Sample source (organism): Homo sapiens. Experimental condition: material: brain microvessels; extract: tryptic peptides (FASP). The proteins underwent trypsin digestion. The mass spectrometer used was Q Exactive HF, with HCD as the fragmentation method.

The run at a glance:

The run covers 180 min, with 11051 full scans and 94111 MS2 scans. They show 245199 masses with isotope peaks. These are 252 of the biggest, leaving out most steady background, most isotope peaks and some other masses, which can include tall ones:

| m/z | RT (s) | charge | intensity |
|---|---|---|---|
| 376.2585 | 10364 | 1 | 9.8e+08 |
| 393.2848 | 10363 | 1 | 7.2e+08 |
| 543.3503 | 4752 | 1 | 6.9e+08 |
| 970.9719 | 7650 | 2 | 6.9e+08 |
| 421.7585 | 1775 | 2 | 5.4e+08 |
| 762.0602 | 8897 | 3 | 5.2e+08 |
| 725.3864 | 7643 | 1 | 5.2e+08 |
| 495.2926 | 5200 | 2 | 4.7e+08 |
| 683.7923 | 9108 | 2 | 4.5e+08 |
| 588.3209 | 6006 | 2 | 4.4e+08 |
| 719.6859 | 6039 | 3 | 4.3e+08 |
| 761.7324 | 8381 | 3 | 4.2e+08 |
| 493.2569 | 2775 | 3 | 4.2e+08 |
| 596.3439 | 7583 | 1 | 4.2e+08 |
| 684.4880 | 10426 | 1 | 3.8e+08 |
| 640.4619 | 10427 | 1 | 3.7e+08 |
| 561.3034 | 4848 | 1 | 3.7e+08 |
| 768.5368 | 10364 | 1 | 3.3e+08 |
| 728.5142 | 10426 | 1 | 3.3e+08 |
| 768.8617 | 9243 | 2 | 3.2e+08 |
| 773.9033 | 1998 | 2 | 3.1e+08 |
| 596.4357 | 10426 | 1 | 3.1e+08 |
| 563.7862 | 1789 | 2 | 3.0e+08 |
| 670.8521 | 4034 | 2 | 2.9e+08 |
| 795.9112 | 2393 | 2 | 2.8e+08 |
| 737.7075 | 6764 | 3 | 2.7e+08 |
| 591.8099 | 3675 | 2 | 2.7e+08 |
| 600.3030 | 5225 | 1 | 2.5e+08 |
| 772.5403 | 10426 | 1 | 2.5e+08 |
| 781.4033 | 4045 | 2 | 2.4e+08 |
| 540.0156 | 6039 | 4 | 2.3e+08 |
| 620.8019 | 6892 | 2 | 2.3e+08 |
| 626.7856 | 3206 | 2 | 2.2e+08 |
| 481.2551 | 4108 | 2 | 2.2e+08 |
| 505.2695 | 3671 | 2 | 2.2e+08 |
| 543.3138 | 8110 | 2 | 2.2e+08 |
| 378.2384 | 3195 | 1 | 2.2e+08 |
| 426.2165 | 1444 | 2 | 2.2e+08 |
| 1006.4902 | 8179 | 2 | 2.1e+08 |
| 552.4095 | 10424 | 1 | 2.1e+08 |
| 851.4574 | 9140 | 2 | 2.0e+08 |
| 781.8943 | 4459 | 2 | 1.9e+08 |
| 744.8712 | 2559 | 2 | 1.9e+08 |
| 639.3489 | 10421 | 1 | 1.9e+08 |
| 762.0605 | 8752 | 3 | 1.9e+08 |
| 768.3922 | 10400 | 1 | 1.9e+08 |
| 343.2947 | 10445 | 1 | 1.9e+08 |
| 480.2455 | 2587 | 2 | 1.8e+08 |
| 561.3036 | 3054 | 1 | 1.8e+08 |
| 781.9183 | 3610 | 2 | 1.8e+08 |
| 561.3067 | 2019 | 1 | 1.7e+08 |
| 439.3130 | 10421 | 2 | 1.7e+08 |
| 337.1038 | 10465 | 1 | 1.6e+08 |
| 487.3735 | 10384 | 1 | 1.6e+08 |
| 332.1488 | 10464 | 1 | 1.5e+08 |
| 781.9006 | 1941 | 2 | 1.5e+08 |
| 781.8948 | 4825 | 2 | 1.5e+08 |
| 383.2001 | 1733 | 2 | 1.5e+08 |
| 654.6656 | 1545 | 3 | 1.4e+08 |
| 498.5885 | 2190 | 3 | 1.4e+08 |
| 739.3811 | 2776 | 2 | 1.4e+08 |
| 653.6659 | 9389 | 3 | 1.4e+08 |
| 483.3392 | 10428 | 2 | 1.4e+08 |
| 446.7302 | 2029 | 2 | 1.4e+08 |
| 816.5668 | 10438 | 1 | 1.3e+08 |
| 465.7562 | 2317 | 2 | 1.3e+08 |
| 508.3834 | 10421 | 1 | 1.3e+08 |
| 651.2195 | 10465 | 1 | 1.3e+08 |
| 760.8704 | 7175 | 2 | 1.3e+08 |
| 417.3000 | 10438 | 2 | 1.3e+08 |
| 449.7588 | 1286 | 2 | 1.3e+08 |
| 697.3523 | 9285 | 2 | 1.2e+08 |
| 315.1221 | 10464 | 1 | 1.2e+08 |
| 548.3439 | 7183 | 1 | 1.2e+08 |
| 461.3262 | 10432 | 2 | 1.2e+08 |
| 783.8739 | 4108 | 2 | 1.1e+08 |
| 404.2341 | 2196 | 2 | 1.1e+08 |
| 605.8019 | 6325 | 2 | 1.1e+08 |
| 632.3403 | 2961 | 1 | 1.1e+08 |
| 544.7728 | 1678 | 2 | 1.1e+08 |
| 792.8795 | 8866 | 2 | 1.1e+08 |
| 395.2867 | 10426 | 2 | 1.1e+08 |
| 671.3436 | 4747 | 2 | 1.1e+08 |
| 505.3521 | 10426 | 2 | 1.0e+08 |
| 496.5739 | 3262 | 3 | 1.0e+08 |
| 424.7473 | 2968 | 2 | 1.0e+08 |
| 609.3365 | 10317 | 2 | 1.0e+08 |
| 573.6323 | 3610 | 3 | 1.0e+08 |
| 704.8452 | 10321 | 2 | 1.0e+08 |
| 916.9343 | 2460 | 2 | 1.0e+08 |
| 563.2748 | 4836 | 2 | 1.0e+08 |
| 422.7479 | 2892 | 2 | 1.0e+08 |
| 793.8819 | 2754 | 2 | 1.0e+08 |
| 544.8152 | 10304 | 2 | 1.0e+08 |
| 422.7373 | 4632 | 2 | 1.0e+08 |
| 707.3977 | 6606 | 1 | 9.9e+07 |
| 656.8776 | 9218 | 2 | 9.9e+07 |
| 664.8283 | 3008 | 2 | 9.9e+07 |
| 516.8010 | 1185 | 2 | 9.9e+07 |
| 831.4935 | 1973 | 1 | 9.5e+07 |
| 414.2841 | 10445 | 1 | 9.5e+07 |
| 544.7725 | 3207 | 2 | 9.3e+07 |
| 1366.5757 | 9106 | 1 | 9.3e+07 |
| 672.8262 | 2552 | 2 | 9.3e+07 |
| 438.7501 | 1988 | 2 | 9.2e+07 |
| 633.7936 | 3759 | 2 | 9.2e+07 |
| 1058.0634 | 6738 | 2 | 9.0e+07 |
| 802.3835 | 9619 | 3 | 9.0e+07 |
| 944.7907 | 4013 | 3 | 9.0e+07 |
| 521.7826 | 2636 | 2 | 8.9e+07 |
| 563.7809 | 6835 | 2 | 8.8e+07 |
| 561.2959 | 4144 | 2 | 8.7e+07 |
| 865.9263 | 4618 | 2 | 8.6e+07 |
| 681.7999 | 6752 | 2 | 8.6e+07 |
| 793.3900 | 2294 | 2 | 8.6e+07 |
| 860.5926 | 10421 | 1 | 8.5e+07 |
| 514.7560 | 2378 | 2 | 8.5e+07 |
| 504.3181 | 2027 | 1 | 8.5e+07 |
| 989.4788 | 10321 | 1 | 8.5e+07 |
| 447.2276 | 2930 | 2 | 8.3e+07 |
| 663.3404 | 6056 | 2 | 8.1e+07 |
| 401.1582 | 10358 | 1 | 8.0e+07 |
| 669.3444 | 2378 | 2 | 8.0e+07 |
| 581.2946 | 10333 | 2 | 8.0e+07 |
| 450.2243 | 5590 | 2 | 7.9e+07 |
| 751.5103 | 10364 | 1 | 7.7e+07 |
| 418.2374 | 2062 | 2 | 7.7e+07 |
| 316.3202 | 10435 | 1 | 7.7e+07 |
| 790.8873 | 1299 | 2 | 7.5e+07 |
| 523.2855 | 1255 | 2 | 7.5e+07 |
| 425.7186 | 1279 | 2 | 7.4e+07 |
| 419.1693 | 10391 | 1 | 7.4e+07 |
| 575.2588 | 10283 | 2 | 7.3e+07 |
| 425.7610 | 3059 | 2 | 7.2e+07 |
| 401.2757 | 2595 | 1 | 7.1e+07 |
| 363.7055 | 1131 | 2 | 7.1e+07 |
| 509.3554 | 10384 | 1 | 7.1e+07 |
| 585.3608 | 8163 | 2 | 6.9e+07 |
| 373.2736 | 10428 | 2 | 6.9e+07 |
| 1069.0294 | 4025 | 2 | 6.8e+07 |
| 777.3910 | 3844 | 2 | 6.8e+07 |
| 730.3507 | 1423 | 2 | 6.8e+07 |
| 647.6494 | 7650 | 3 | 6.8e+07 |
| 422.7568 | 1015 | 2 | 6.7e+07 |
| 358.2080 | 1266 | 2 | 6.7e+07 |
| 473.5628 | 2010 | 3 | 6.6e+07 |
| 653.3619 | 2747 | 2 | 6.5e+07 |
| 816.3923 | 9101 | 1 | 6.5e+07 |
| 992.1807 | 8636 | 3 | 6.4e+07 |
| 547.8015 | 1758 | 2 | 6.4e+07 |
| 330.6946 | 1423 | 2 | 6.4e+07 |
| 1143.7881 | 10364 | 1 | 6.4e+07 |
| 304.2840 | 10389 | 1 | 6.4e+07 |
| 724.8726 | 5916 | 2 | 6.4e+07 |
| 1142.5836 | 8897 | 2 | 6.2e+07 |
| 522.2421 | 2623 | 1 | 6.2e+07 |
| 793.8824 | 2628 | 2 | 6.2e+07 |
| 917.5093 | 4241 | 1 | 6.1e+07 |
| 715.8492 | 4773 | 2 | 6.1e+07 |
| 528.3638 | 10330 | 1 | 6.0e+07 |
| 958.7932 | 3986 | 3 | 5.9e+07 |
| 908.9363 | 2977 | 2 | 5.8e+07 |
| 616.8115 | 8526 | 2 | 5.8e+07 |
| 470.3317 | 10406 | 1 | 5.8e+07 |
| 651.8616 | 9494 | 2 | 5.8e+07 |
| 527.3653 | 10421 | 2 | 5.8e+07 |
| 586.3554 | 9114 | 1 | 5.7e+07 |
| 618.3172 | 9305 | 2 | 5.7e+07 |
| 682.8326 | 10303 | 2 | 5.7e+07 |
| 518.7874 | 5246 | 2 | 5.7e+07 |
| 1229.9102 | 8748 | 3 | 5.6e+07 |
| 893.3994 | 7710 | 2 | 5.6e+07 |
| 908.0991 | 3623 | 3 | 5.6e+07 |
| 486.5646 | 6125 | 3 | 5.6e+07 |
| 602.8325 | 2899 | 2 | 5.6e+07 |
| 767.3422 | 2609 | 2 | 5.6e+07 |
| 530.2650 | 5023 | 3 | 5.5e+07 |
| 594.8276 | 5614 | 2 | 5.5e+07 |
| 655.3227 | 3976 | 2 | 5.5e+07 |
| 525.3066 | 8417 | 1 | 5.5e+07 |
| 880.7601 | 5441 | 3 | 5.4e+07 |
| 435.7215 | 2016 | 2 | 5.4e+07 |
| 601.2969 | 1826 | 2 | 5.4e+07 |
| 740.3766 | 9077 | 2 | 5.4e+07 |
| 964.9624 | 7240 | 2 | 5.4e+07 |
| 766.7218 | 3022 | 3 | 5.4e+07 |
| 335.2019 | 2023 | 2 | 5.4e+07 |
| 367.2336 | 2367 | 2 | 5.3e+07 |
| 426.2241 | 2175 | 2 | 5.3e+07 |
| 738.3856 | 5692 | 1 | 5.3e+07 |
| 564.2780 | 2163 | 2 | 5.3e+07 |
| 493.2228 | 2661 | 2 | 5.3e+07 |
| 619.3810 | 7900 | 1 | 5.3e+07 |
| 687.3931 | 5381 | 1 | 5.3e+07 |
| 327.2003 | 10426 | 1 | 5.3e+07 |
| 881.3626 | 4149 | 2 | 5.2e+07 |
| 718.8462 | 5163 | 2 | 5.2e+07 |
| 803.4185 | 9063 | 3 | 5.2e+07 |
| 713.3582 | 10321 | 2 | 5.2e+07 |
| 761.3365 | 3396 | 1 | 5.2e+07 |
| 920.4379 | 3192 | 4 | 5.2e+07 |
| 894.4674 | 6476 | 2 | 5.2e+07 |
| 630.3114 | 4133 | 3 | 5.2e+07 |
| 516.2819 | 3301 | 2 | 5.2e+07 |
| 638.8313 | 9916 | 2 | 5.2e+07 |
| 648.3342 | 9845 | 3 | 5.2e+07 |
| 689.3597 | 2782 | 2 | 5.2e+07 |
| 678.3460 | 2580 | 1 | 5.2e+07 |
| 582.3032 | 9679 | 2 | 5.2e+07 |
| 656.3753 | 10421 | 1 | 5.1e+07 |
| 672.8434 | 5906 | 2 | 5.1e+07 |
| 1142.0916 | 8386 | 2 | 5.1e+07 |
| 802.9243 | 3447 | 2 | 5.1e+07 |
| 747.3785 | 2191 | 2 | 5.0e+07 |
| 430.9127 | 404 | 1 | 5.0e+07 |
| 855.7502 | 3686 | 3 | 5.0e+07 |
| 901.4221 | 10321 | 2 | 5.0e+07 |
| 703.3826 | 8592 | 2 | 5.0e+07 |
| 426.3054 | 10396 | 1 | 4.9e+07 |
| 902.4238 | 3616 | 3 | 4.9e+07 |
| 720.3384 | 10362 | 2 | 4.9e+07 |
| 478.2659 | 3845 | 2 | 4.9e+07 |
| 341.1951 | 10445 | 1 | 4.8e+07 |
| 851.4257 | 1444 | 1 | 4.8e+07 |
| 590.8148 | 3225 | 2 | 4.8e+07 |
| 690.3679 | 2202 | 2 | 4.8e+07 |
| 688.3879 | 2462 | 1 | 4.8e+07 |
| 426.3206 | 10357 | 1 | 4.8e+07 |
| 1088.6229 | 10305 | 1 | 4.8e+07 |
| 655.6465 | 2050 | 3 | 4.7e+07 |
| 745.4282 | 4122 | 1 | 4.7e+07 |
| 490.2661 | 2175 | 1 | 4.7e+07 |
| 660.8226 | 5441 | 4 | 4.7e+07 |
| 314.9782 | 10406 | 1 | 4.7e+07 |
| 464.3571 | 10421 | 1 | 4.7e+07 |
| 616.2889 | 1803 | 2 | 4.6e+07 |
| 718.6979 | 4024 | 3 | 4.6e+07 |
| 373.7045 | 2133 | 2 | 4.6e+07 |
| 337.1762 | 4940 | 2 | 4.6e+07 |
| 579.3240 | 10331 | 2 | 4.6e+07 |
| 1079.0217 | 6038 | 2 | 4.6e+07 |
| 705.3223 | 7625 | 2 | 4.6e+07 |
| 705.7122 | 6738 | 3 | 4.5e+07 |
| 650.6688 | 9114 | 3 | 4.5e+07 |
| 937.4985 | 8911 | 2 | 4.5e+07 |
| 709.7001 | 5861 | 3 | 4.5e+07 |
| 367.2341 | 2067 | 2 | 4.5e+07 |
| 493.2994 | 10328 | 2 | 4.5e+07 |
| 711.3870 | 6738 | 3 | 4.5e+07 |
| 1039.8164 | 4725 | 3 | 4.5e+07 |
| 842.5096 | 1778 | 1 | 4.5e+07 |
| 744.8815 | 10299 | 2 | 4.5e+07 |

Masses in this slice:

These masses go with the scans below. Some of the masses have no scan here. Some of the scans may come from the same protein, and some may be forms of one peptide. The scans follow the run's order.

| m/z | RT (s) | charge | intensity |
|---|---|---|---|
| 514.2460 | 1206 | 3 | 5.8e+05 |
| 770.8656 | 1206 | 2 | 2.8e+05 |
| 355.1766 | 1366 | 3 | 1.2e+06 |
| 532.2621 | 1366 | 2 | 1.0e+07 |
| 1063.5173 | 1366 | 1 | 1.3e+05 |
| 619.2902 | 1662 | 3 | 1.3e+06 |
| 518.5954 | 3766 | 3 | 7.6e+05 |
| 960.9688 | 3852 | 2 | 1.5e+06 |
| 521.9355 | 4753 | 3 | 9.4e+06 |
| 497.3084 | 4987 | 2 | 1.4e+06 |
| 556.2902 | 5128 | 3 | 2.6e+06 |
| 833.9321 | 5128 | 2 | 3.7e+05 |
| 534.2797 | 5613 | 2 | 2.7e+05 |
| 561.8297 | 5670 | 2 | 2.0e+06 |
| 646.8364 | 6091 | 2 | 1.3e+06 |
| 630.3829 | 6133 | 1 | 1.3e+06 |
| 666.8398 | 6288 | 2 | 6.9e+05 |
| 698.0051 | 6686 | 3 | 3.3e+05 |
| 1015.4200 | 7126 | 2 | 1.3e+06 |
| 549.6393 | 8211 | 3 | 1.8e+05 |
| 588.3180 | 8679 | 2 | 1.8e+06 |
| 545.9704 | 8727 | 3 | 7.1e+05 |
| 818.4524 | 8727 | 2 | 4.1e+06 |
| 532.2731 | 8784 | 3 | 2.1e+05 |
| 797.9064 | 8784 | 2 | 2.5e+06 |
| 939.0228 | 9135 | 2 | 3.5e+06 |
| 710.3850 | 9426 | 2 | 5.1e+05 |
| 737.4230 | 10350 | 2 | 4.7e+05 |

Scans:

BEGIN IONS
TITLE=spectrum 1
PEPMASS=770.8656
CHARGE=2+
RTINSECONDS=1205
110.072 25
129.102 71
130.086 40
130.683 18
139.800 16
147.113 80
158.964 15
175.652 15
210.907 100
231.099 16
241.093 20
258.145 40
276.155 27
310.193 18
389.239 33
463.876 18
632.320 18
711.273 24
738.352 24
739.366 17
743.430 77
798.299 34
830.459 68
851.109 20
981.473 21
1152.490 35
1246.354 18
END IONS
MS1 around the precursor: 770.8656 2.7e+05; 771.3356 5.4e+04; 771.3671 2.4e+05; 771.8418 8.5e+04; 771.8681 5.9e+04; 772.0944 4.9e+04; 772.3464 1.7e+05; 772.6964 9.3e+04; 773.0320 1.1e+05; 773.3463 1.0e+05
Candidate peptides:
1) GDGGTEGHSPSGILEK, probability 0.90
From: Band 3 anion transport protein (SLC4A1, P02730)
Identified fragments: imm. H (110.072) | y1-H2O (129.102) | y1-NH3 (130.086) | y1 (147.113) | TE internal (231.099) | y2-H2O (258.145) | y2 (276.155) | y3 (389.239) | b8 (711.273) | y7 (743.430) | b9 (798.299) | y8 (830.459) | b13 (1152.490)

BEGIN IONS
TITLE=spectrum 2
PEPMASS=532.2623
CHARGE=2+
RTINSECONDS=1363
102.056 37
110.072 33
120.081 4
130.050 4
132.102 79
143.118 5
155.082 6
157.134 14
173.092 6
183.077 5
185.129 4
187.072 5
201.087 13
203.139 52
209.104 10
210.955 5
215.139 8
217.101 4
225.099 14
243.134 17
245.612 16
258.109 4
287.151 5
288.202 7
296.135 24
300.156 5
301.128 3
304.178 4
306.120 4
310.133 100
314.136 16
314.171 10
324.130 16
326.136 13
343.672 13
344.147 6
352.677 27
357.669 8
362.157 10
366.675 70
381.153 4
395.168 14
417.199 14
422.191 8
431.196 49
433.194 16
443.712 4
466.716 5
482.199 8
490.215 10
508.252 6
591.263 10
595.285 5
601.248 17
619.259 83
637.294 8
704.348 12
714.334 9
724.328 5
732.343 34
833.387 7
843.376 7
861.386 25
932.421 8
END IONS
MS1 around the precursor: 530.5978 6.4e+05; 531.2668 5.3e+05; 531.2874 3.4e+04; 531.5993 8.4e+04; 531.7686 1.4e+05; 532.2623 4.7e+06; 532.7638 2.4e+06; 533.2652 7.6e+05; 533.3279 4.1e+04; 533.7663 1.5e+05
Candidate peptides:
1) HSHAGELEAL, probability 0.99
From: Band 3 anion transport protein (SLC4A1, P02730)
Identified fragments: imm. E (102.056) | imm. H (110.072) | y1 (132.102) | EA-CO internal (173.092) | EA-H2O internal (183.077) | y2-H2O (185.129) | GE internal (187.072) | EA internal (201.087) | y2 (203.139) | HA internal (209.104) | EL-CO internal (215.139) | b2 (225.099) | EL internal (243.134) | b5(2+) (245.612) | AGE internal (258.109) | SHA internal (296.135) | GEL internal (300.156) | b6-H2O(2+) (301.128) | b6(2+) (310.133) | y3-H2O (314.171) | b3-H2O (344.147) | b7-H2O(2+) (357.669) | b3 (362.157) | b7(2+) (366.675) | HAGE internal (395.168) | b8-H2O(2+) (422.191) | b8(2+) (431.196) | b4 (433.194) | b9(2+) (466.716) | b5 (490.215) | a6 (591.263) | b6-H2O (601.248) | b6 (619.259) | a7 (704.348) | b7-H2O (714.334) | b7 (732.343) | a8 (833.387) | b8-H2O (843.376) | b8 (861.386) | b9 (932.421)

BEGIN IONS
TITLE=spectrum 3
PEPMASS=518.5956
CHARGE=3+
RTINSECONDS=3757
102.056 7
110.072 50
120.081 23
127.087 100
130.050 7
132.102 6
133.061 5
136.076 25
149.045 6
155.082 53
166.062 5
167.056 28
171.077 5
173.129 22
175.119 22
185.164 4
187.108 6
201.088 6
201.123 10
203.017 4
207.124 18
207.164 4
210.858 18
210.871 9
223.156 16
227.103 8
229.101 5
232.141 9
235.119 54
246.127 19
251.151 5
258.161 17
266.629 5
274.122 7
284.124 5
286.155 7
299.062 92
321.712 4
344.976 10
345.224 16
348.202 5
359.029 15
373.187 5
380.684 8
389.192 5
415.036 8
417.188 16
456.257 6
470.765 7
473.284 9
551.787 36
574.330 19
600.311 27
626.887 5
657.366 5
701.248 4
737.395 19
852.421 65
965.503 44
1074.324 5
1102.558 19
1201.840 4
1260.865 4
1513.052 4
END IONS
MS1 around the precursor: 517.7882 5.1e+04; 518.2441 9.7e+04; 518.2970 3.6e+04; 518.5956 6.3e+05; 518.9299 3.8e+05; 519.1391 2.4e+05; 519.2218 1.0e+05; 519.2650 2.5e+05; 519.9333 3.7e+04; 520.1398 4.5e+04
Candidate peptides:
1) GPEAPHIDYTQLGR, probability 0.99
From: Band 3 anion transport protein (SLC4A1, P02730)
Identified fragments: imm. E (102.056) | imm. H (110.072) | a2 (127.087) | imm. Y (136.076) | b2 (155.082) | y1 (175.119) | EA internal (201.088) | PH-CO internal (207.124) | HI-CO internal (223.156) | PE internal (227.103) | y2 (232.141) | PH internal (235.119) | HI internal (251.151) | b3 (284.124) | y3 (345.224) | PHI internal (348.202) | y4-NH3 (456.257) | y4 (473.284) | y9(2+) (551.787) | y5 (574.330) | y10(2+) (600.311) | y6 (737.395) | y7 (852.421) | y8 (965.503) | y9 (1102.558)

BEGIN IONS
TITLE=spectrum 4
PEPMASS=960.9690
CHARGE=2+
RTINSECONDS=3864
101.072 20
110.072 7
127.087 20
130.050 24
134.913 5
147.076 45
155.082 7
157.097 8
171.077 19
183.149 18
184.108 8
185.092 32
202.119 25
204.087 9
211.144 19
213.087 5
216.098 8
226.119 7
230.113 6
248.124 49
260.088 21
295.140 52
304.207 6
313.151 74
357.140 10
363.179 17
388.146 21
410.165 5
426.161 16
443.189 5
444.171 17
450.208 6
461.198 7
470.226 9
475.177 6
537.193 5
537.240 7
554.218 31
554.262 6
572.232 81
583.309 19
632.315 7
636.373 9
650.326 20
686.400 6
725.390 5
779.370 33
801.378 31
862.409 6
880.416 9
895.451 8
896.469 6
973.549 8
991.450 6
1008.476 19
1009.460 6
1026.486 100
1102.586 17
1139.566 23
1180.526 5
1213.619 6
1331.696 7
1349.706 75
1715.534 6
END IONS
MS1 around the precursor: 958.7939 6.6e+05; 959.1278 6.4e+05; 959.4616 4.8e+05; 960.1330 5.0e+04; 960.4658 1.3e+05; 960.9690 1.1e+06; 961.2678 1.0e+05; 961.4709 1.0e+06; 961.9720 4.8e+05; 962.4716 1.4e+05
Candidate peptides:
1) SGDPSQPLLPQHSSLETQ, probability 0.99
From: Band 3 anion transport protein (SLC4A1, P02730)
Identified fragments: imm. Q (101.072) | imm. H (110.072) | y1-NH3 (130.050) | y1 (147.076) | PS-CO internal (157.097) | PL-CO internal (183.149) | PS internal (185.092) | PL internal (211.144) | DP internal (213.087) | SQ internal (216.098) | QP internal (226.119) | y2-H2O (230.113) | y2 (248.124) | b3 (260.088) | PSQ-H2O internal (295.140) | PSQ internal (313.151) | b4 (357.140) | PQH internal (363.179) | b5-H2O (426.161) | b5 (444.171) | PQHS internal (450.208) | PQHSS internal (537.240) | b6-H2O (554.218) | b6 (572.232) | PSQPLL internal (636.373) | PQHSSL internal (650.326) | PLLPQH internal (686.400) | y7 (801.378) | b9 (895.451) | y9-H2O (1008.476) | y9-NH3 (1009.460) | y9 (1026.486) | y10 (1139.566) | y12-H2O (1331.696) | y12 (1349.706)

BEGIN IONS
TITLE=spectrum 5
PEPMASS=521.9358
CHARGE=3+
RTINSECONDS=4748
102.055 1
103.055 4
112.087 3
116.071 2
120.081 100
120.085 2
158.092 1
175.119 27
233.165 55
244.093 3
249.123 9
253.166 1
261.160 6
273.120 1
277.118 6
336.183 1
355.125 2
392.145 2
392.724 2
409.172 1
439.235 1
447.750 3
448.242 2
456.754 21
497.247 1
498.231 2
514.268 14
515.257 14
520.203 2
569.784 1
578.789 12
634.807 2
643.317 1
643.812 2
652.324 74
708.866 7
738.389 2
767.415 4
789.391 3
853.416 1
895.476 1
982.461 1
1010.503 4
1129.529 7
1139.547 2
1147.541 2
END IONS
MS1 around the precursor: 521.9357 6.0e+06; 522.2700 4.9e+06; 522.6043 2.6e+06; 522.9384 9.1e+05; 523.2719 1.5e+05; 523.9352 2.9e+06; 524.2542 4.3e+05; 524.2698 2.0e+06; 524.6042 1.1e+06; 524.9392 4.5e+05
Candidate peptides:
1) FIFEDQIRPQDR, probability 0.99
From: Band 3 anion transport protein (SLC4A1, P02730)
Identified fragments: imm. E (102.055) | imm. R-NH3 (112.087) | imm. F (120.081) | y1-NH3 (158.092) | y1 (175.119) | a2 (233.165) | DQ internal (244.093) | FE-CO internal (249.123) | b2 (261.160) | y2-NH3 (273.120) | FE internal (277.118) | y5(2+) (336.183) | FED internal (392.145) | y6(2+) (392.724) | y7-H2O(2+) (447.750) | y7-NH3(2+) (448.242) | y7(2+) (456.754) | y4-H2O (497.247) | y4-NH3 (498.231) | y8(2+) (514.268) | y4 (515.257) | FEDQ internal (520.203) | y9-H2O(2+) (569.784) | y9(2+) (578.789) | y10-H2O(2+) (643.317) | y10-NH3(2+) (643.812) | y10(2+) (652.324) | y11(2+) (708.866) | y6-NH3 (767.415) | y7-NH3 (895.476) | y8-NH3 (1010.503) | y9-NH3 (1139.547)

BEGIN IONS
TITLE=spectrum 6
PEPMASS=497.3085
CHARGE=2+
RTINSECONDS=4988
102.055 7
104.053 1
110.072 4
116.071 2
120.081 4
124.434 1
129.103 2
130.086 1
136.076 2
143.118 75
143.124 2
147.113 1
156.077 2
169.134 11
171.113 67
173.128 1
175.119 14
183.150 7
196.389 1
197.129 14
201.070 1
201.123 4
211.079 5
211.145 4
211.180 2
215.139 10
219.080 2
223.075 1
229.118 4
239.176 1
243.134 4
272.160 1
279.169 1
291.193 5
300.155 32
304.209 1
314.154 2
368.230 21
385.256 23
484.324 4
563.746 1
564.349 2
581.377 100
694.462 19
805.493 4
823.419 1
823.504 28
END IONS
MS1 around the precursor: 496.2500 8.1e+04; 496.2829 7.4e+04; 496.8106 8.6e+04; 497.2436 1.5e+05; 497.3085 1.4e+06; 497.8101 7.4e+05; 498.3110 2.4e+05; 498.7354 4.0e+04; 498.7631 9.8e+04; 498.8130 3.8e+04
Candidate peptides:
1) AVELPVPIR, probability 0.99
From: Band 3 anion transport protein (SLC4A1, P02730)
Identified fragments: imm. E (102.055) | a2 (143.118) | PV-CO internal (169.134) | b2 (171.113) | y1 (175.119) | LP-CO internal (183.150) | PV internal (197.129) | VE-CO internal (201.123) | LP internal (211.145) | EL-CO internal (215.139) | VE internal (229.118) | EL internal (243.134) | a3 (272.160) | y5(2+) (291.193) | b3 (300.155) | y3-NH3 (368.230) | y3 (385.256) | y4 (484.324) | y5-NH3 (564.349) | y5 (581.377) | y6 (694.462) | y7-H2O (805.493) | y7 (823.504)

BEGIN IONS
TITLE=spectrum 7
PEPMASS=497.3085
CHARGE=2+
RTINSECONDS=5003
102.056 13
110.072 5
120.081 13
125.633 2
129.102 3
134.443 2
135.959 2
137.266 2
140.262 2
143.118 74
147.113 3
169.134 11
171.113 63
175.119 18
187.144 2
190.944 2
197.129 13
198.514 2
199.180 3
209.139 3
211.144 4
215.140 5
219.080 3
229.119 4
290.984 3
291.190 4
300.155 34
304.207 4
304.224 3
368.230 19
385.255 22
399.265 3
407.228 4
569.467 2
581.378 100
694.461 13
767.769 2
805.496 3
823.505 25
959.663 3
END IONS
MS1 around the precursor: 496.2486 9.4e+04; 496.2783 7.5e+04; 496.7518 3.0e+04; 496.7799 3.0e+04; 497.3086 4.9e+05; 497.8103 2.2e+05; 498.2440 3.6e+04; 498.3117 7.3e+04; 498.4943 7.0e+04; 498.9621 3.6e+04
The same precursor as scan 6 and at about the same time. Shared peaks include scan 6's b2, b3, y1, y3, y5, y5(2+), y6 and y7.
Candidate peptides:
1) AVELPVPIR, probability 0.99
From: Band 3 anion transport protein (SLC4A1, P02730)
Identified fragments: imm. E (102.056) | a2 (143.118) | PV-CO internal (169.134) | b2 (171.113) | y1 (175.119) | PV internal (197.129) | LP internal (211.144) | VE internal (229.119) | y5(2+) (291.190) | b3 (300.155) | y3-NH3 (368.230) | y3 (385.255) | y5 (581.378) | y6 (694.461) | y7-H2O (805.496) | y7 (823.505)

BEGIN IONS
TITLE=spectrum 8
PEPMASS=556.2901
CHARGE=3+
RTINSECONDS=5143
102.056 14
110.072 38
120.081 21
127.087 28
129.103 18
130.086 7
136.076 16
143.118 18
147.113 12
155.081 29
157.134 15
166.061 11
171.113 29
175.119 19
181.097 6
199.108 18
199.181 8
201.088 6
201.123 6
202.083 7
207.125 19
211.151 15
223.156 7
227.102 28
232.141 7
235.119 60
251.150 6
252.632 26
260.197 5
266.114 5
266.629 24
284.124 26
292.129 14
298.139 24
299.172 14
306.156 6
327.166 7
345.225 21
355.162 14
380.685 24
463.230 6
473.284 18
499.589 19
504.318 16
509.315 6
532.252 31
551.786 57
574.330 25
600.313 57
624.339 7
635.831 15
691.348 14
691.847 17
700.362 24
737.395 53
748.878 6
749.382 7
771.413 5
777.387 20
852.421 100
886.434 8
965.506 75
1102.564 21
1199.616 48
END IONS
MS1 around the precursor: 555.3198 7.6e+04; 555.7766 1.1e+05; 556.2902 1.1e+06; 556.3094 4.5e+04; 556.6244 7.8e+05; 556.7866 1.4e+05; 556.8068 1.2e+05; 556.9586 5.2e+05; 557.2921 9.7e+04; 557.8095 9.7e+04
Relative to scan 3, this peptide measures about 113.08 Da heavier. Recurring here: scan 3's y4, y5, y6, y7, y8, y9, y9(2+) and y10(2+).
Candidate peptides:
1) LGPEAPHIDYTQLGR, probability 0.99
From: Band 3 anion transport protein (SLC4A1, P02730)
Identified fragments: imm. E (102.056) | imm. H (110.072) | GP-CO internal (127.087) | imm. Y (136.076) | a2 (143.118) | GP internal (155.081) | b2 (171.113) | y1 (175.119) | PE-CO internal (199.108) | EA internal (201.088) | PH-CO internal (207.125) | HI-CO internal (223.156) | PE internal (227.102) | y2 (232.141) | PH internal (235.119) | HI internal (251.150) | GPE-H2O internal (266.114) | GPE internal (284.124) | PEA internal (298.139) | QLG internal (299.172) | APH internal (306.156) | y3 (345.225) | GPEA internal (355.162) | PHID internal (463.230) | y4 (473.284) | y13(3+) (499.589) | PEAPH internal (532.252) | y9(2+) (551.786) | y5 (574.330) | y10(2+) (600.313) | y11(2+) (635.831) | y12-H2O(2+) (691.348) | y12-H2O(2+)+i (691.847) | y6 (737.395) | y13(2+) (748.878) | y13(2+)+i (749.382) | y14(2+) (777.387) | y7 (852.421) | y8 (965.506) | y9 (1102.564) | y10 (1199.616)

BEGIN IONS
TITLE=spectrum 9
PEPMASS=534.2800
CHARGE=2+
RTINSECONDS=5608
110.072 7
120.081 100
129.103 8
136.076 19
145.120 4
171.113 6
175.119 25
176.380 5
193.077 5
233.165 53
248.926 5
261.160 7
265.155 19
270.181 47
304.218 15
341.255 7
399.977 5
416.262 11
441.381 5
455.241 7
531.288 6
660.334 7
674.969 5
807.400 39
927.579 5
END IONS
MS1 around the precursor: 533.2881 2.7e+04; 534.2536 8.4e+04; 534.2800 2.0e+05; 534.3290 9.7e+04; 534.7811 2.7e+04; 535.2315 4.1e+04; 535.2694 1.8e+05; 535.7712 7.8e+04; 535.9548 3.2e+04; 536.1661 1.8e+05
Candidate peptides:
1) FIFEDQIR, probability 0.99
From: Band 3 anion transport protein (SLC4A1, P02730)
Identified fragments: imm. F (120.081) | y1 (175.119) | a2 (233.165) | b2 (261.160) | y3 (416.262) | y4 (531.288) | y5 (660.334) | y6 (807.400)

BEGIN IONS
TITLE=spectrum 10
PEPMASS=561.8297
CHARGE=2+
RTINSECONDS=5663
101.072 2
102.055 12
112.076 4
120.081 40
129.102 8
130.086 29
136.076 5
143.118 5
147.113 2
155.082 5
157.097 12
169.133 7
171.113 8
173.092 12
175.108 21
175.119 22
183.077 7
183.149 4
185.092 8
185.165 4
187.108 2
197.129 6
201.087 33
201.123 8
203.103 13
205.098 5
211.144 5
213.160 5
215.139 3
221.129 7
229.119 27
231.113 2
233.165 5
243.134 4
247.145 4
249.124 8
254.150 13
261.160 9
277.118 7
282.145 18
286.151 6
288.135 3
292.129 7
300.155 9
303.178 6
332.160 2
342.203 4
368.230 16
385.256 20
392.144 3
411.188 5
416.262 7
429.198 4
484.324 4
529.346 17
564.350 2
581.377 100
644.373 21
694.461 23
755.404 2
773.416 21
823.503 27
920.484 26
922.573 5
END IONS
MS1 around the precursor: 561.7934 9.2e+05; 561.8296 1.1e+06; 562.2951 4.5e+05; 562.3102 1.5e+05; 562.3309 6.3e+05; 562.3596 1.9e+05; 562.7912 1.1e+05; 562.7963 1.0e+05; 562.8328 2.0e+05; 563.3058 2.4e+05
Relative to scan 6, this peptide measures about 129.04 Da heavier. The peaks in common include scan 6's y1, y3, y4, y5, y6 and y7. Shifted by that mass: that scan's b2 to 300.155 (b3 here), b3 to 429.198 (b4 here).
Candidate peptides:
1) EAVELPVPIR, probability 0.99
From: Band 3 anion transport protein (SLC4A1, P02730)
Identified fragments: a1 (102.055) | AV-CO internal (143.118) | PV-CO internal (169.133) | AV internal (171.113) | a2 (173.092) | y1 (175.119) | b2-H2O (183.077) | LP-CO internal (183.149) | PV internal (197.129) | b2 (201.087) | VE-CO internal (201.123) | LP internal (211.144) | EL-CO internal (215.139) | VE internal (229.119) | EL internal (243.134) | b3-H2O (282.145) | b3 (300.155) | VEL internal (342.203) | y3-NH3 (368.230) | y3 (385.256) | b4-H2O (411.188) | b4 (429.198) | y4 (484.324) | y5-NH3 (564.350) | y5 (581.377) | y6 (694.461) | y7 (823.503) | y8 (922.573)

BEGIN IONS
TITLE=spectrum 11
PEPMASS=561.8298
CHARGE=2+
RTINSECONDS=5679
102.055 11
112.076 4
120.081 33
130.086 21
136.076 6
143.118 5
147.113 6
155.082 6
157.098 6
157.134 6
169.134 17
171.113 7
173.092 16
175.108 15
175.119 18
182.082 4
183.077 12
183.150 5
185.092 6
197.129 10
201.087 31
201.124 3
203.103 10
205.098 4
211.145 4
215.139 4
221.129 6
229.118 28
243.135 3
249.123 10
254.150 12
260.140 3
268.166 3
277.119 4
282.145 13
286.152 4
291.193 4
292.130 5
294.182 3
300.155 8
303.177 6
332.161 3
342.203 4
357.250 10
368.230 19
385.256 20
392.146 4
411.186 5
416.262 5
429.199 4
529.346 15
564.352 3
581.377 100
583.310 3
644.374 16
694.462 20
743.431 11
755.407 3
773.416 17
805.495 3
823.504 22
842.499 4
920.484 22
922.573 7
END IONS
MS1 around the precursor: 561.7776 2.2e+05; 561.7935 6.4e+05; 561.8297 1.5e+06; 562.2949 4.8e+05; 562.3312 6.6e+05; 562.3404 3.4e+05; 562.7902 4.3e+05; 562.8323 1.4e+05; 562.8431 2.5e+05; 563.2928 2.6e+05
The same precursor as scan 10 and at about the same time. The peaks in common include that scan's b3, b4, y1, y3, y5, y6, y7 and y8.
Candidate peptides:
1) EAVELPVPIR, probability 0.99
From: Band 3 anion transport protein (SLC4A1, P02730)
Identified fragments: a1 (102.055) | AV-CO internal (143.118) | PV-CO internal (169.134) | AV internal (171.113) | a2 (173.092) | y1 (175.119) | b2-H2O (183.077) | LP-CO internal (183.150) | PV internal (197.129) | b2 (201.087) | VE-CO internal (201.124) | LP internal (211.145) | EL-CO internal (215.139) | VE internal (229.118) | EL internal (243.135) | b3-H2O (282.145) | y5(2+) (291.193) | PVP internal (294.182) | b3 (300.155) | VEL internal (342.203) | y3-NH3 (368.230) | y3 (385.256) | b4-H2O (411.186) | b4 (429.199) | y5-NH3 (564.352) | y5 (581.377) | y6 (694.462) | y7-H2O (805.495) | y7 (823.504) | y8 (922.573)

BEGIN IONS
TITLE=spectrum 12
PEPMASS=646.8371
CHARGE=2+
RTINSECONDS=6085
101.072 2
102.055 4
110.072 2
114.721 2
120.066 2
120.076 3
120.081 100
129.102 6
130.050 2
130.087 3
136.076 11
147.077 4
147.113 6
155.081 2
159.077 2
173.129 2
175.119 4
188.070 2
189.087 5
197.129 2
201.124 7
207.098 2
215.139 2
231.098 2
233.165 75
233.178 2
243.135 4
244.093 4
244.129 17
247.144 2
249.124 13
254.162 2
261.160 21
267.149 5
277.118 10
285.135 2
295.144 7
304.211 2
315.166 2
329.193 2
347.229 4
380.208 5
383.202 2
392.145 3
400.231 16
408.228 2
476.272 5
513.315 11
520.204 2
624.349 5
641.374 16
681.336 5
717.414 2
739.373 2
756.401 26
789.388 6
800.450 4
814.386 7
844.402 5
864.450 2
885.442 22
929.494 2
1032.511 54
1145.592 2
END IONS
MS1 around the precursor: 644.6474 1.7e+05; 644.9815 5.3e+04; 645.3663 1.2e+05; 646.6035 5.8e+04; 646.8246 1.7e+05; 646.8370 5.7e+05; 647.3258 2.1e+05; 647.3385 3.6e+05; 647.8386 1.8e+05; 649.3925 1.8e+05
Against scan 9, this peptide measures about 225.11 Da heavier. Recurring here: that scan's b2. Moved by the same mass: scan 9's y1 to 400.231 (y3 here), y3 to 641.374 (y5 here), y4 to 756.401 (y6 here), y5 to 885.442 (y7 here), y6 to 1032.511 (y8 here).
Candidate peptides:
1) FIFEDQIRPQ, probability 0.99
From: Band 3 anion transport protein (SLC4A1, P02730)
Identified fragments: imm. Q (101.072) | imm. E (102.055) | imm. F (120.081) | y1-NH3 (130.050) | y1 (147.077) | a2 (233.165) | DQ internal (244.093) | y2 (244.129) | FE-CO internal (249.124) | RP internal (254.162) | b2 (261.160) | FE internal (277.118) | y3-NH3 (383.202) | FED internal (392.145) | y3 (400.231) | b3 (408.228) | y4 (513.315) | FEDQ internal (520.204) | y5-NH3 (624.349) | y5 (641.374) | y6-NH3 (739.373) | y6 (756.401) | y7 (885.442) | y8 (1032.511) | y9 (1145.592)

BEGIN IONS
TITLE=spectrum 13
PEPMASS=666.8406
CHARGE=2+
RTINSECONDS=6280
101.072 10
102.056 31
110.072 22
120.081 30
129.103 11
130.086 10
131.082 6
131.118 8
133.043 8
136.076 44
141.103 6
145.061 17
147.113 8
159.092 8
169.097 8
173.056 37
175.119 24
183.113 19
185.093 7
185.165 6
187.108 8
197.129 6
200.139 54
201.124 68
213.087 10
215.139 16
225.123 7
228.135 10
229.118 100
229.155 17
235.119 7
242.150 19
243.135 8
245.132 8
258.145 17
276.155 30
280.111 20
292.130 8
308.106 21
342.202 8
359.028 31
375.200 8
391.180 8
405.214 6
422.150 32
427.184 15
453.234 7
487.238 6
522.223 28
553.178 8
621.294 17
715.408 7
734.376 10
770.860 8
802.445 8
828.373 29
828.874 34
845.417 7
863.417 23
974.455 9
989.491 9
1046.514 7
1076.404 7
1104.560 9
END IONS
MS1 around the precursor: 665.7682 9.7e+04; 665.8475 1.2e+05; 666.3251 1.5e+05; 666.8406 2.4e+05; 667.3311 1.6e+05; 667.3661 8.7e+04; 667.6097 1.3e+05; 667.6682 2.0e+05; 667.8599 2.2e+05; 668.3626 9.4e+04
Candidate peptides:
1) VELQELVMDEK, probability 0.99
From: Band 3 anion transport protein (SLC4A1, P02730)
Identified fragments: imm. Q (101.072) | imm. E (102.056) | y1-H2O (129.103) | y1-NH3 (130.086) | y1 (147.113) | a2 (201.124) | b2 (229.118) | y2-H2O (258.145) | y2 (276.155) | b3 (342.202) | y3 (391.180) | b4-NH3 (453.234) | y8-H2O(2+) (487.238) | y4 (522.223) | y5 (621.294) | y6 (734.376) | y7 (863.417) | y8-NH3 (974.455) | y9 (1104.560)

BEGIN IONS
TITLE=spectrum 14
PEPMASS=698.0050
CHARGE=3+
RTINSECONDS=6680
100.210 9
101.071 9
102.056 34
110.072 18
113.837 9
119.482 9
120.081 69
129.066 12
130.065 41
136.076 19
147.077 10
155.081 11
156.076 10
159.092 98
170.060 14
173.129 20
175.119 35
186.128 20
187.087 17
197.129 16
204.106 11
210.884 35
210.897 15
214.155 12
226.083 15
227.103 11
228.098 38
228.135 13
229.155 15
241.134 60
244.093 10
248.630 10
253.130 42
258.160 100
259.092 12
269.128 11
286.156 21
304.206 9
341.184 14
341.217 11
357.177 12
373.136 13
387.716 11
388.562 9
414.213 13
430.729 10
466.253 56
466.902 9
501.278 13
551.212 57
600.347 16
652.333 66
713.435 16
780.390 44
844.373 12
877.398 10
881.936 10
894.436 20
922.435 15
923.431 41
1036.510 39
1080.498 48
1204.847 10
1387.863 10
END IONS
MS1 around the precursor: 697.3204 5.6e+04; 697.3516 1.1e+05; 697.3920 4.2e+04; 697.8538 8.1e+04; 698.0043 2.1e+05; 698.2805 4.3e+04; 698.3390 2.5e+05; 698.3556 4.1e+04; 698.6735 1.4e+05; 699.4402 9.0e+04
Candidate peptides:
1) WVQLEENLGENGAWGRPH, probability 0.99
From: Band 3 anion transport protein (SLC4A1, P02730)
Identified fragments: imm. Q (101.071) | imm. E (102.056) | imm. H (110.072) | y1 (156.076) | imm. W (159.092) | y2 (253.130) | a2 (258.160) | b2 (286.156) | VQL internal (341.217) | ENL internal (357.177) | EEN internal (373.136) | b3 (414.213) | y4 (466.253) | y5 (652.333) | y7 (780.390) | y8 (894.436) | y10 (1080.498)

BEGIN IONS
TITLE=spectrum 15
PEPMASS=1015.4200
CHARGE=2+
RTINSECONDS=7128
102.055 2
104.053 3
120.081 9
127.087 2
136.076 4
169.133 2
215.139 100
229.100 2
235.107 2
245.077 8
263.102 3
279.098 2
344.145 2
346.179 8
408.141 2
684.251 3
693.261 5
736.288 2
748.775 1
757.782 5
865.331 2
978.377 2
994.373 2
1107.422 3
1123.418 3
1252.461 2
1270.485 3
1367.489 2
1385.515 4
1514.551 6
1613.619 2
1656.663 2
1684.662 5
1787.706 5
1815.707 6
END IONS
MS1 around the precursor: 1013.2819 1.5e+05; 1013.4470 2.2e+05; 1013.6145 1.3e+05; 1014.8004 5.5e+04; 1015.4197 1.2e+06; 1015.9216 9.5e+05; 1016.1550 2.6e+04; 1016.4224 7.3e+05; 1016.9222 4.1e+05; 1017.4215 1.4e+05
Candidate peptides:
1) FDEEEGRDEYDEVAMPV, probability 0.99
From: Band 3 anion transport protein (SLC4A1, P02730)
Identified fragments: imm. E (102.055) | imm. M (104.053) | imm. F (120.081) | imm. Y (136.076) | y2 (215.139) | MP internal (229.100) | a2 (235.107) | DE internal (245.077) | b2 (263.102) | YD internal (279.098) | DEV internal (344.145) | y3 (346.179) | DEY internal (408.141) | b11-H2O(2+) (684.251) | b11(2+) (693.261) | b12-H2O(2+) (748.775) | b12(2+) (757.782) | b8 (978.377) | b9 (1107.422) | b10 (1270.485) | b11 (1385.515) | b12 (1514.551) | b13 (1613.619) | a14 (1656.663) | b14 (1684.662) | a15 (1787.706) | b15 (1815.707)

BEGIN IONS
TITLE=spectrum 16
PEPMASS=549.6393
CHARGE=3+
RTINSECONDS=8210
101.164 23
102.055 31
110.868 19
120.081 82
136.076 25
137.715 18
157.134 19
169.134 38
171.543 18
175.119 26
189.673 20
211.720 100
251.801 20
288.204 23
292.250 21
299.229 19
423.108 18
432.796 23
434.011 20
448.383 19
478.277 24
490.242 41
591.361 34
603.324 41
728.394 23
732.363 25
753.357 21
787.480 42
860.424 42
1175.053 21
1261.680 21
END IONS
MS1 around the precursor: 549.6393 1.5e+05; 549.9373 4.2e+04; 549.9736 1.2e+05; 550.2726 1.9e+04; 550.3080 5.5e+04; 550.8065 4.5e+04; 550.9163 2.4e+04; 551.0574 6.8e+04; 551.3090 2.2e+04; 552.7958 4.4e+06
Candidate peptides:
1) RADFLEQPVLGFVR, probability 0.99
From: Band 3 anion transport protein (SLC4A1, P02730)
Identified fragments: imm. E (102.055) | imm. F (120.081) | y1 (175.119) | y4 (478.277) | b4 (490.242) | y5 (591.361) | b5 (603.324) | b6 (732.363) | y7 (787.480) | b7 (860.424)

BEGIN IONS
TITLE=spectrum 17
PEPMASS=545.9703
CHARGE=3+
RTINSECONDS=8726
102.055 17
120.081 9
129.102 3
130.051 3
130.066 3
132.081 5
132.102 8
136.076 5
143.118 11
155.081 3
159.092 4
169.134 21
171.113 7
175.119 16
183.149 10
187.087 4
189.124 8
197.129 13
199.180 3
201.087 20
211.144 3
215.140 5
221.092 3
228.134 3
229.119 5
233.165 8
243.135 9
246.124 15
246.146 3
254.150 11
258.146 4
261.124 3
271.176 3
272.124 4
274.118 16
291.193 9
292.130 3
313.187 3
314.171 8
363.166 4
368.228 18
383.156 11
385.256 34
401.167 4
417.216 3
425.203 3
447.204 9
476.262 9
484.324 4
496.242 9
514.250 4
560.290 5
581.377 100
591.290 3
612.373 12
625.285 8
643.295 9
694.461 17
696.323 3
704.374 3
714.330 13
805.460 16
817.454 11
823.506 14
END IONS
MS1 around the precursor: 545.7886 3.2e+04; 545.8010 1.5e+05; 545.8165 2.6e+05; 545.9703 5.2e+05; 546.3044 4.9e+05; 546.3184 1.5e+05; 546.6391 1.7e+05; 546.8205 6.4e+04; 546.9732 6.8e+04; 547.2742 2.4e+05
Compared with scan 11, the neutral mass is about 513.24 Da heavier. Shared peaks include scan 11's b2, y1, y3, y5, y5(2+), y6 and y7.
Candidate peptides:
1) EAAELEAVELPVPIR, probability 0.99
From: Band 3 anion transport protein (SLC4A1, P02730)
Identified fragments: a1 (102.055) | AV-CO internal (143.118) | PV-CO internal (169.134) | AV internal (171.113) | y1 (175.119) | LP-CO internal (183.149) | PV internal (197.129) | b2 (201.087) | LP internal (211.144) | EL-CO internal (215.140) | VE internal (229.119) | EL internal (243.135) | y2-NH3 (271.176) | b3 (272.124) | y5(2+) (291.193) | AEL internal (314.171) | y3-NH3 (368.228) | b4-H2O (383.156) | y3 (385.256) | b4 (401.167) | y4 (484.324) | b5-H2O (496.242) | b5 (514.250) | y5 (581.377) | b6-H2O (625.285) | b6 (643.295) | y6 (694.461) | b7-H2O (696.323) | b7 (714.330) | y7 (823.506)

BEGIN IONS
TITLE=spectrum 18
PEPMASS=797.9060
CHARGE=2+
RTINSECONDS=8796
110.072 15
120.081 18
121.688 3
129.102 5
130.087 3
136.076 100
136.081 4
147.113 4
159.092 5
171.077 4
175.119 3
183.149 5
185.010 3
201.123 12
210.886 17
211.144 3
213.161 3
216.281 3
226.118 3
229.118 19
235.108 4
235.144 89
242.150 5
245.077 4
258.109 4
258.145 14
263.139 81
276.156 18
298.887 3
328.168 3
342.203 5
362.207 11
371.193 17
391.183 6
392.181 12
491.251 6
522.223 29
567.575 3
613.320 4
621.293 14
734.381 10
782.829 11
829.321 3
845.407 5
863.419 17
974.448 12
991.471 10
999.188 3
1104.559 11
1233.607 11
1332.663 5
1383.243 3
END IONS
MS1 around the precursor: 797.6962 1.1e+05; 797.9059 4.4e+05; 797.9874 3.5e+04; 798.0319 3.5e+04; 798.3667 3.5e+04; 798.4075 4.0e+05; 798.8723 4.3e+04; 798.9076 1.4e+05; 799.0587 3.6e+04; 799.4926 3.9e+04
Against scan 13, this peptide measures about 262.13 Da heavier. The peaks in common include scan 13's y1, y2, y3, y4, y5, y6, y7 and y9. Moved by the same mass: scan 13's b2 to 491.251 (b4 here).
Candidate peptides:
1) VYVELQELVMDEK, probability 0.99
From: Band 3 anion transport protein (SLC4A1, P02730)
Identified fragments: y1-H2O (129.102) | y1-NH3 (130.087) | imm. Y (136.076) | y1 (147.113) | VE-CO internal (201.123) | LV internal (213.161) | VE internal (229.118) | a2 (235.144) | LQ internal (242.150) | DE internal (245.077) | QE internal (258.109) | y2-H2O (258.145) | b2 (263.139) | y2 (276.156) | VEL internal (342.203) | b3 (362.207) | ELQ internal (371.193) | y3 (391.183) | YVE internal (392.181) | b4 (491.251) | y4 (522.223) | y5 (621.293) | y6 (734.381) | y7-H2O (845.407) | y7 (863.419) | y8-NH3 (974.448) | y8 (991.471) | y9 (1104.559) | y10 (1233.607) | y11 (1332.663)

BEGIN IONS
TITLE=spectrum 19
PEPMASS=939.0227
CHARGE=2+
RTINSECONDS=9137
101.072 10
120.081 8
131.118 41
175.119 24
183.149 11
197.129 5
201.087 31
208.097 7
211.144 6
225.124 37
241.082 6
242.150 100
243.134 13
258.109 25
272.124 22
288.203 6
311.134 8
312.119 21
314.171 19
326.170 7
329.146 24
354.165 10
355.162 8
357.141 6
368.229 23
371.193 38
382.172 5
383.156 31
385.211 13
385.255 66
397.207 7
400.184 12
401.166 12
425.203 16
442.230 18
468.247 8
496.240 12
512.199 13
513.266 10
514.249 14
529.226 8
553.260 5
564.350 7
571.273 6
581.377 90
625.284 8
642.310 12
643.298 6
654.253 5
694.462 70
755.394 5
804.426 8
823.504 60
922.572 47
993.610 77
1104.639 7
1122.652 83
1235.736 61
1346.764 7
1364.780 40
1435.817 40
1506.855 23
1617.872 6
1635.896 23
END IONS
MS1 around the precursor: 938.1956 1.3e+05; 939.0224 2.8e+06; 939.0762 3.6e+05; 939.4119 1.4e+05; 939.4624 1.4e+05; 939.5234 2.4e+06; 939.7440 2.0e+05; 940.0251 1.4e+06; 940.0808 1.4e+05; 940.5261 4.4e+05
Compared with scan 17, the neutral mass is about 241.14 Da heavier. Recurring here: that scan's y1, y3, y5, y6 and y7. Moved by the same mass: scan 17's b2 to 442.230 (b4 here), b3 to 513.266 (b5 here), b4 to 642.310 (b6 here), b5 to 755.394 (b7 here).
Candidate peptides:
1) LQEAAELEAVELPVPIR, probability 0.99
From: Band 3 anion transport protein (SLC4A1, P02730)
Identified fragments: imm. Q (101.072) | y1 (175.119) | LP-CO internal (183.149) | PV internal (197.129) | EA internal (201.087) | LP internal (211.144) | b2-NH3 (225.124) | b2 (242.150) | EL internal (243.134) | QE internal (258.109) | EAA internal (272.124) | y2 (288.203) | QEA-H2O internal (311.134) | AEL internal (314.171) | QEA internal (329.146) | b3-NH3 (354.165) | y3-NH3 (368.229) | b3 (371.193) | AAEL internal (385.211) | y3 (385.255) | QEAA internal (400.184) | EAAE internal (401.166) | b4-NH3 (425.203) | b4 (442.230) | b5-NH3 (496.240) | b5 (513.266) | y5-NH3 (564.350) | y5 (581.377) | b6-NH3 (625.284) | b6 (642.310) | y6 (694.462) | b7 (755.394) | y7 (823.504) | y8 (922.572) | y9 (993.610) | y10-H2O (1104.639) | y10 (1122.652) | y11 (1235.736) | y12-H2O (1346.764) | y12 (1364.780) | y13 (1435.817) | y14 (1506.855) | y15-H2O (1617.872) | y15 (1635.896)

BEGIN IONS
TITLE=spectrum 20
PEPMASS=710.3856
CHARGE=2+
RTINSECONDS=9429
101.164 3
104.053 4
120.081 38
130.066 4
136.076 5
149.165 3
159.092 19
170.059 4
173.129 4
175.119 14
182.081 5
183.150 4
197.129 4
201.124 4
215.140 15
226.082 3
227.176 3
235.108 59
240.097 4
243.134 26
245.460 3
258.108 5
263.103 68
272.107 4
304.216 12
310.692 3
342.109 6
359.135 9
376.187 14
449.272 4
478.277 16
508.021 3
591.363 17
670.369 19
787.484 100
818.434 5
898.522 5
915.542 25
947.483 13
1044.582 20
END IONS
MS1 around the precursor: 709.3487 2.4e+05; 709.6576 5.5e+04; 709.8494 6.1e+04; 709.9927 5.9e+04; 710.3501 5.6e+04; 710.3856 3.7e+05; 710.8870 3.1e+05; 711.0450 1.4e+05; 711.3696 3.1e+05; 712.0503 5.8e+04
Compared with scan 16, the neutral mass is about 227.14 Da lighter. The peaks in common include that scan's y1, y4, y5 and y7. Shifted by that mass: scan 16's b4 to 263.103 (b2 here), b5 to 376.187 (b3 here).
Candidate peptides:
1) DFLEQPVLGFVR, probability 0.99
From: Band 3 anion transport protein (SLC4A1, P02730)
Identified fragments: imm. F (120.081) | y1 (175.119) | PV internal (197.129) | LE-CO internal (215.140) | a2 (235.108) | EQ-H2O internal (240.097) | LE internal (243.134) | EQ internal (258.108) | b2 (263.103) | b3 (376.187) | y4 (478.277) | y5 (591.363) | y7 (787.484) | y8-NH3 (898.522) | y8 (915.542) | y9 (1044.582)

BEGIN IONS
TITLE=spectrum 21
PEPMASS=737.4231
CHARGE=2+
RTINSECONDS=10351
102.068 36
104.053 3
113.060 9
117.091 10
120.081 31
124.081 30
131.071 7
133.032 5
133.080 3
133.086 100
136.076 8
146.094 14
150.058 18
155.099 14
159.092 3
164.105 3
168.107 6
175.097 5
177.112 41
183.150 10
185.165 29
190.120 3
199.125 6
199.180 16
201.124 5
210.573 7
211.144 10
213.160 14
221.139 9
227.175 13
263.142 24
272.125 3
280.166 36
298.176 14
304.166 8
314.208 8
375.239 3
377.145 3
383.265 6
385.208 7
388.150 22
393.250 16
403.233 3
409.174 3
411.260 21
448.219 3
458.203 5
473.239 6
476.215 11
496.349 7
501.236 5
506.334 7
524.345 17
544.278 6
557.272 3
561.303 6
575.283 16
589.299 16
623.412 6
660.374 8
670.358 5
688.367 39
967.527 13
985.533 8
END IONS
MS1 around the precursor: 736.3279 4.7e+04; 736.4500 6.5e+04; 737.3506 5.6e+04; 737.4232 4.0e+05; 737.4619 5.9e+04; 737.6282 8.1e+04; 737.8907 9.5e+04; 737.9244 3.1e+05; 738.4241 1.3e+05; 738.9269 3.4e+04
Candidate peptides:
1) VIGDFGVPISILIM, probability 0.99
From: Band 3 anion transport protein (SLC4A1, P02730)
Identified fragments: imm. M (104.053) | imm. F (120.081) | y1 (150.058) | a2 (185.165) | b2 (213.160) | y2 (263.142) | PIS-H2O internal (280.166) | PIS internal (298.176) | FGV internal (304.166) | ISI internal (314.208) | GDFG internal (377.145) | b4 (385.208) | PISI internal (411.260) | PISIL internal (524.345) | a6 (561.303) | b6 (589.299) | a7 (660.374) | b7-H2O (670.358) | b7 (688.367) | b10-H2O (967.527) | b10 (985.533)

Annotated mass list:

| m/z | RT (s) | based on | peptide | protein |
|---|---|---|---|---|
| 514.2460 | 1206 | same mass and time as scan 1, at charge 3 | GDGGTEGHSPSGILEK | SLC4A1 |
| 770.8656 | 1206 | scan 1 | GDGGTEGHSPSGILEK | SLC4A1 |
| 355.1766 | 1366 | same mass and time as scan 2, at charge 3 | HSHAGELEAL | SLC4A1 |
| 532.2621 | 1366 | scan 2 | HSHAGELEAL | SLC4A1 |
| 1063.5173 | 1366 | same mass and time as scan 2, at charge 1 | HSHAGELEAL | SLC4A1 |
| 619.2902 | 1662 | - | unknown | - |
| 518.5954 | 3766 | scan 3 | GPEAPHIDYTQLGR | SLC4A1 |
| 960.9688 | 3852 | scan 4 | SGDPSQPLLPQHSSLETQ | SLC4A1 |
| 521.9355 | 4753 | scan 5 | FIFEDQIRPQDR | SLC4A1 |
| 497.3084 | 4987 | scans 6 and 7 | AVELPVPIR | SLC4A1 |
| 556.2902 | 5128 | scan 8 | LGPEAPHIDYTQLGR | SLC4A1 |
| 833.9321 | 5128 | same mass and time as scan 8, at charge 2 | LGPEAPHIDYTQLGR | SLC4A1 |
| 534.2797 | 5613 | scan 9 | FIFEDQIR | SLC4A1 |
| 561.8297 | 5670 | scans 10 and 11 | EAVELPVPIR | SLC4A1 |
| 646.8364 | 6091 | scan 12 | FIFEDQIRPQ | SLC4A1 |
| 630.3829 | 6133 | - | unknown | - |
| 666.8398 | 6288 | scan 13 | VELQELVMDEK | SLC4A1 |
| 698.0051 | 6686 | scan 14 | WVQLEENLGENGAWGRPH | SLC4A1 |
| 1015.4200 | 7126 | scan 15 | FDEEEGRDEYDEVAMPV | SLC4A1 |
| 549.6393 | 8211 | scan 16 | RADFLEQPVLGFVR | SLC4A1 |
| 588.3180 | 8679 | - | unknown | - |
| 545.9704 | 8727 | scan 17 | EAAELEAVELPVPIR | SLC4A1 |
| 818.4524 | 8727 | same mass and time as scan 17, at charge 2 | EAAELEAVELPVPIR | SLC4A1 |
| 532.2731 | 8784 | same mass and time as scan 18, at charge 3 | VYVELQELVMDEK | SLC4A1 |
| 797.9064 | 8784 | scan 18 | VYVELQELVMDEK | SLC4A1 |
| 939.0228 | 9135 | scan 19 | LQEAAELEAVELPVPIR | SLC4A1 |
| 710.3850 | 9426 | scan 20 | DFLEQPVLGFVR | SLC4A1 |
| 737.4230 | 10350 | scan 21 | VIGDFGVPISILIM | SLC4A1 |

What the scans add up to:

- Scans 1, 2, 3, 4, 5, 6, 7, 8, 9, 10, 11, 12, 13, 14, 15, 16, 17, 18, 19, 20 and 21: 19 peptides of Band 3 anion transport protein (SLC4A1, P02730). These scans cover residues 57-69, 81-98, 139-150, 161-170, 181-198, 204-219, 233-263, 269-283, 604-617 and 895-911 of its 911 residues.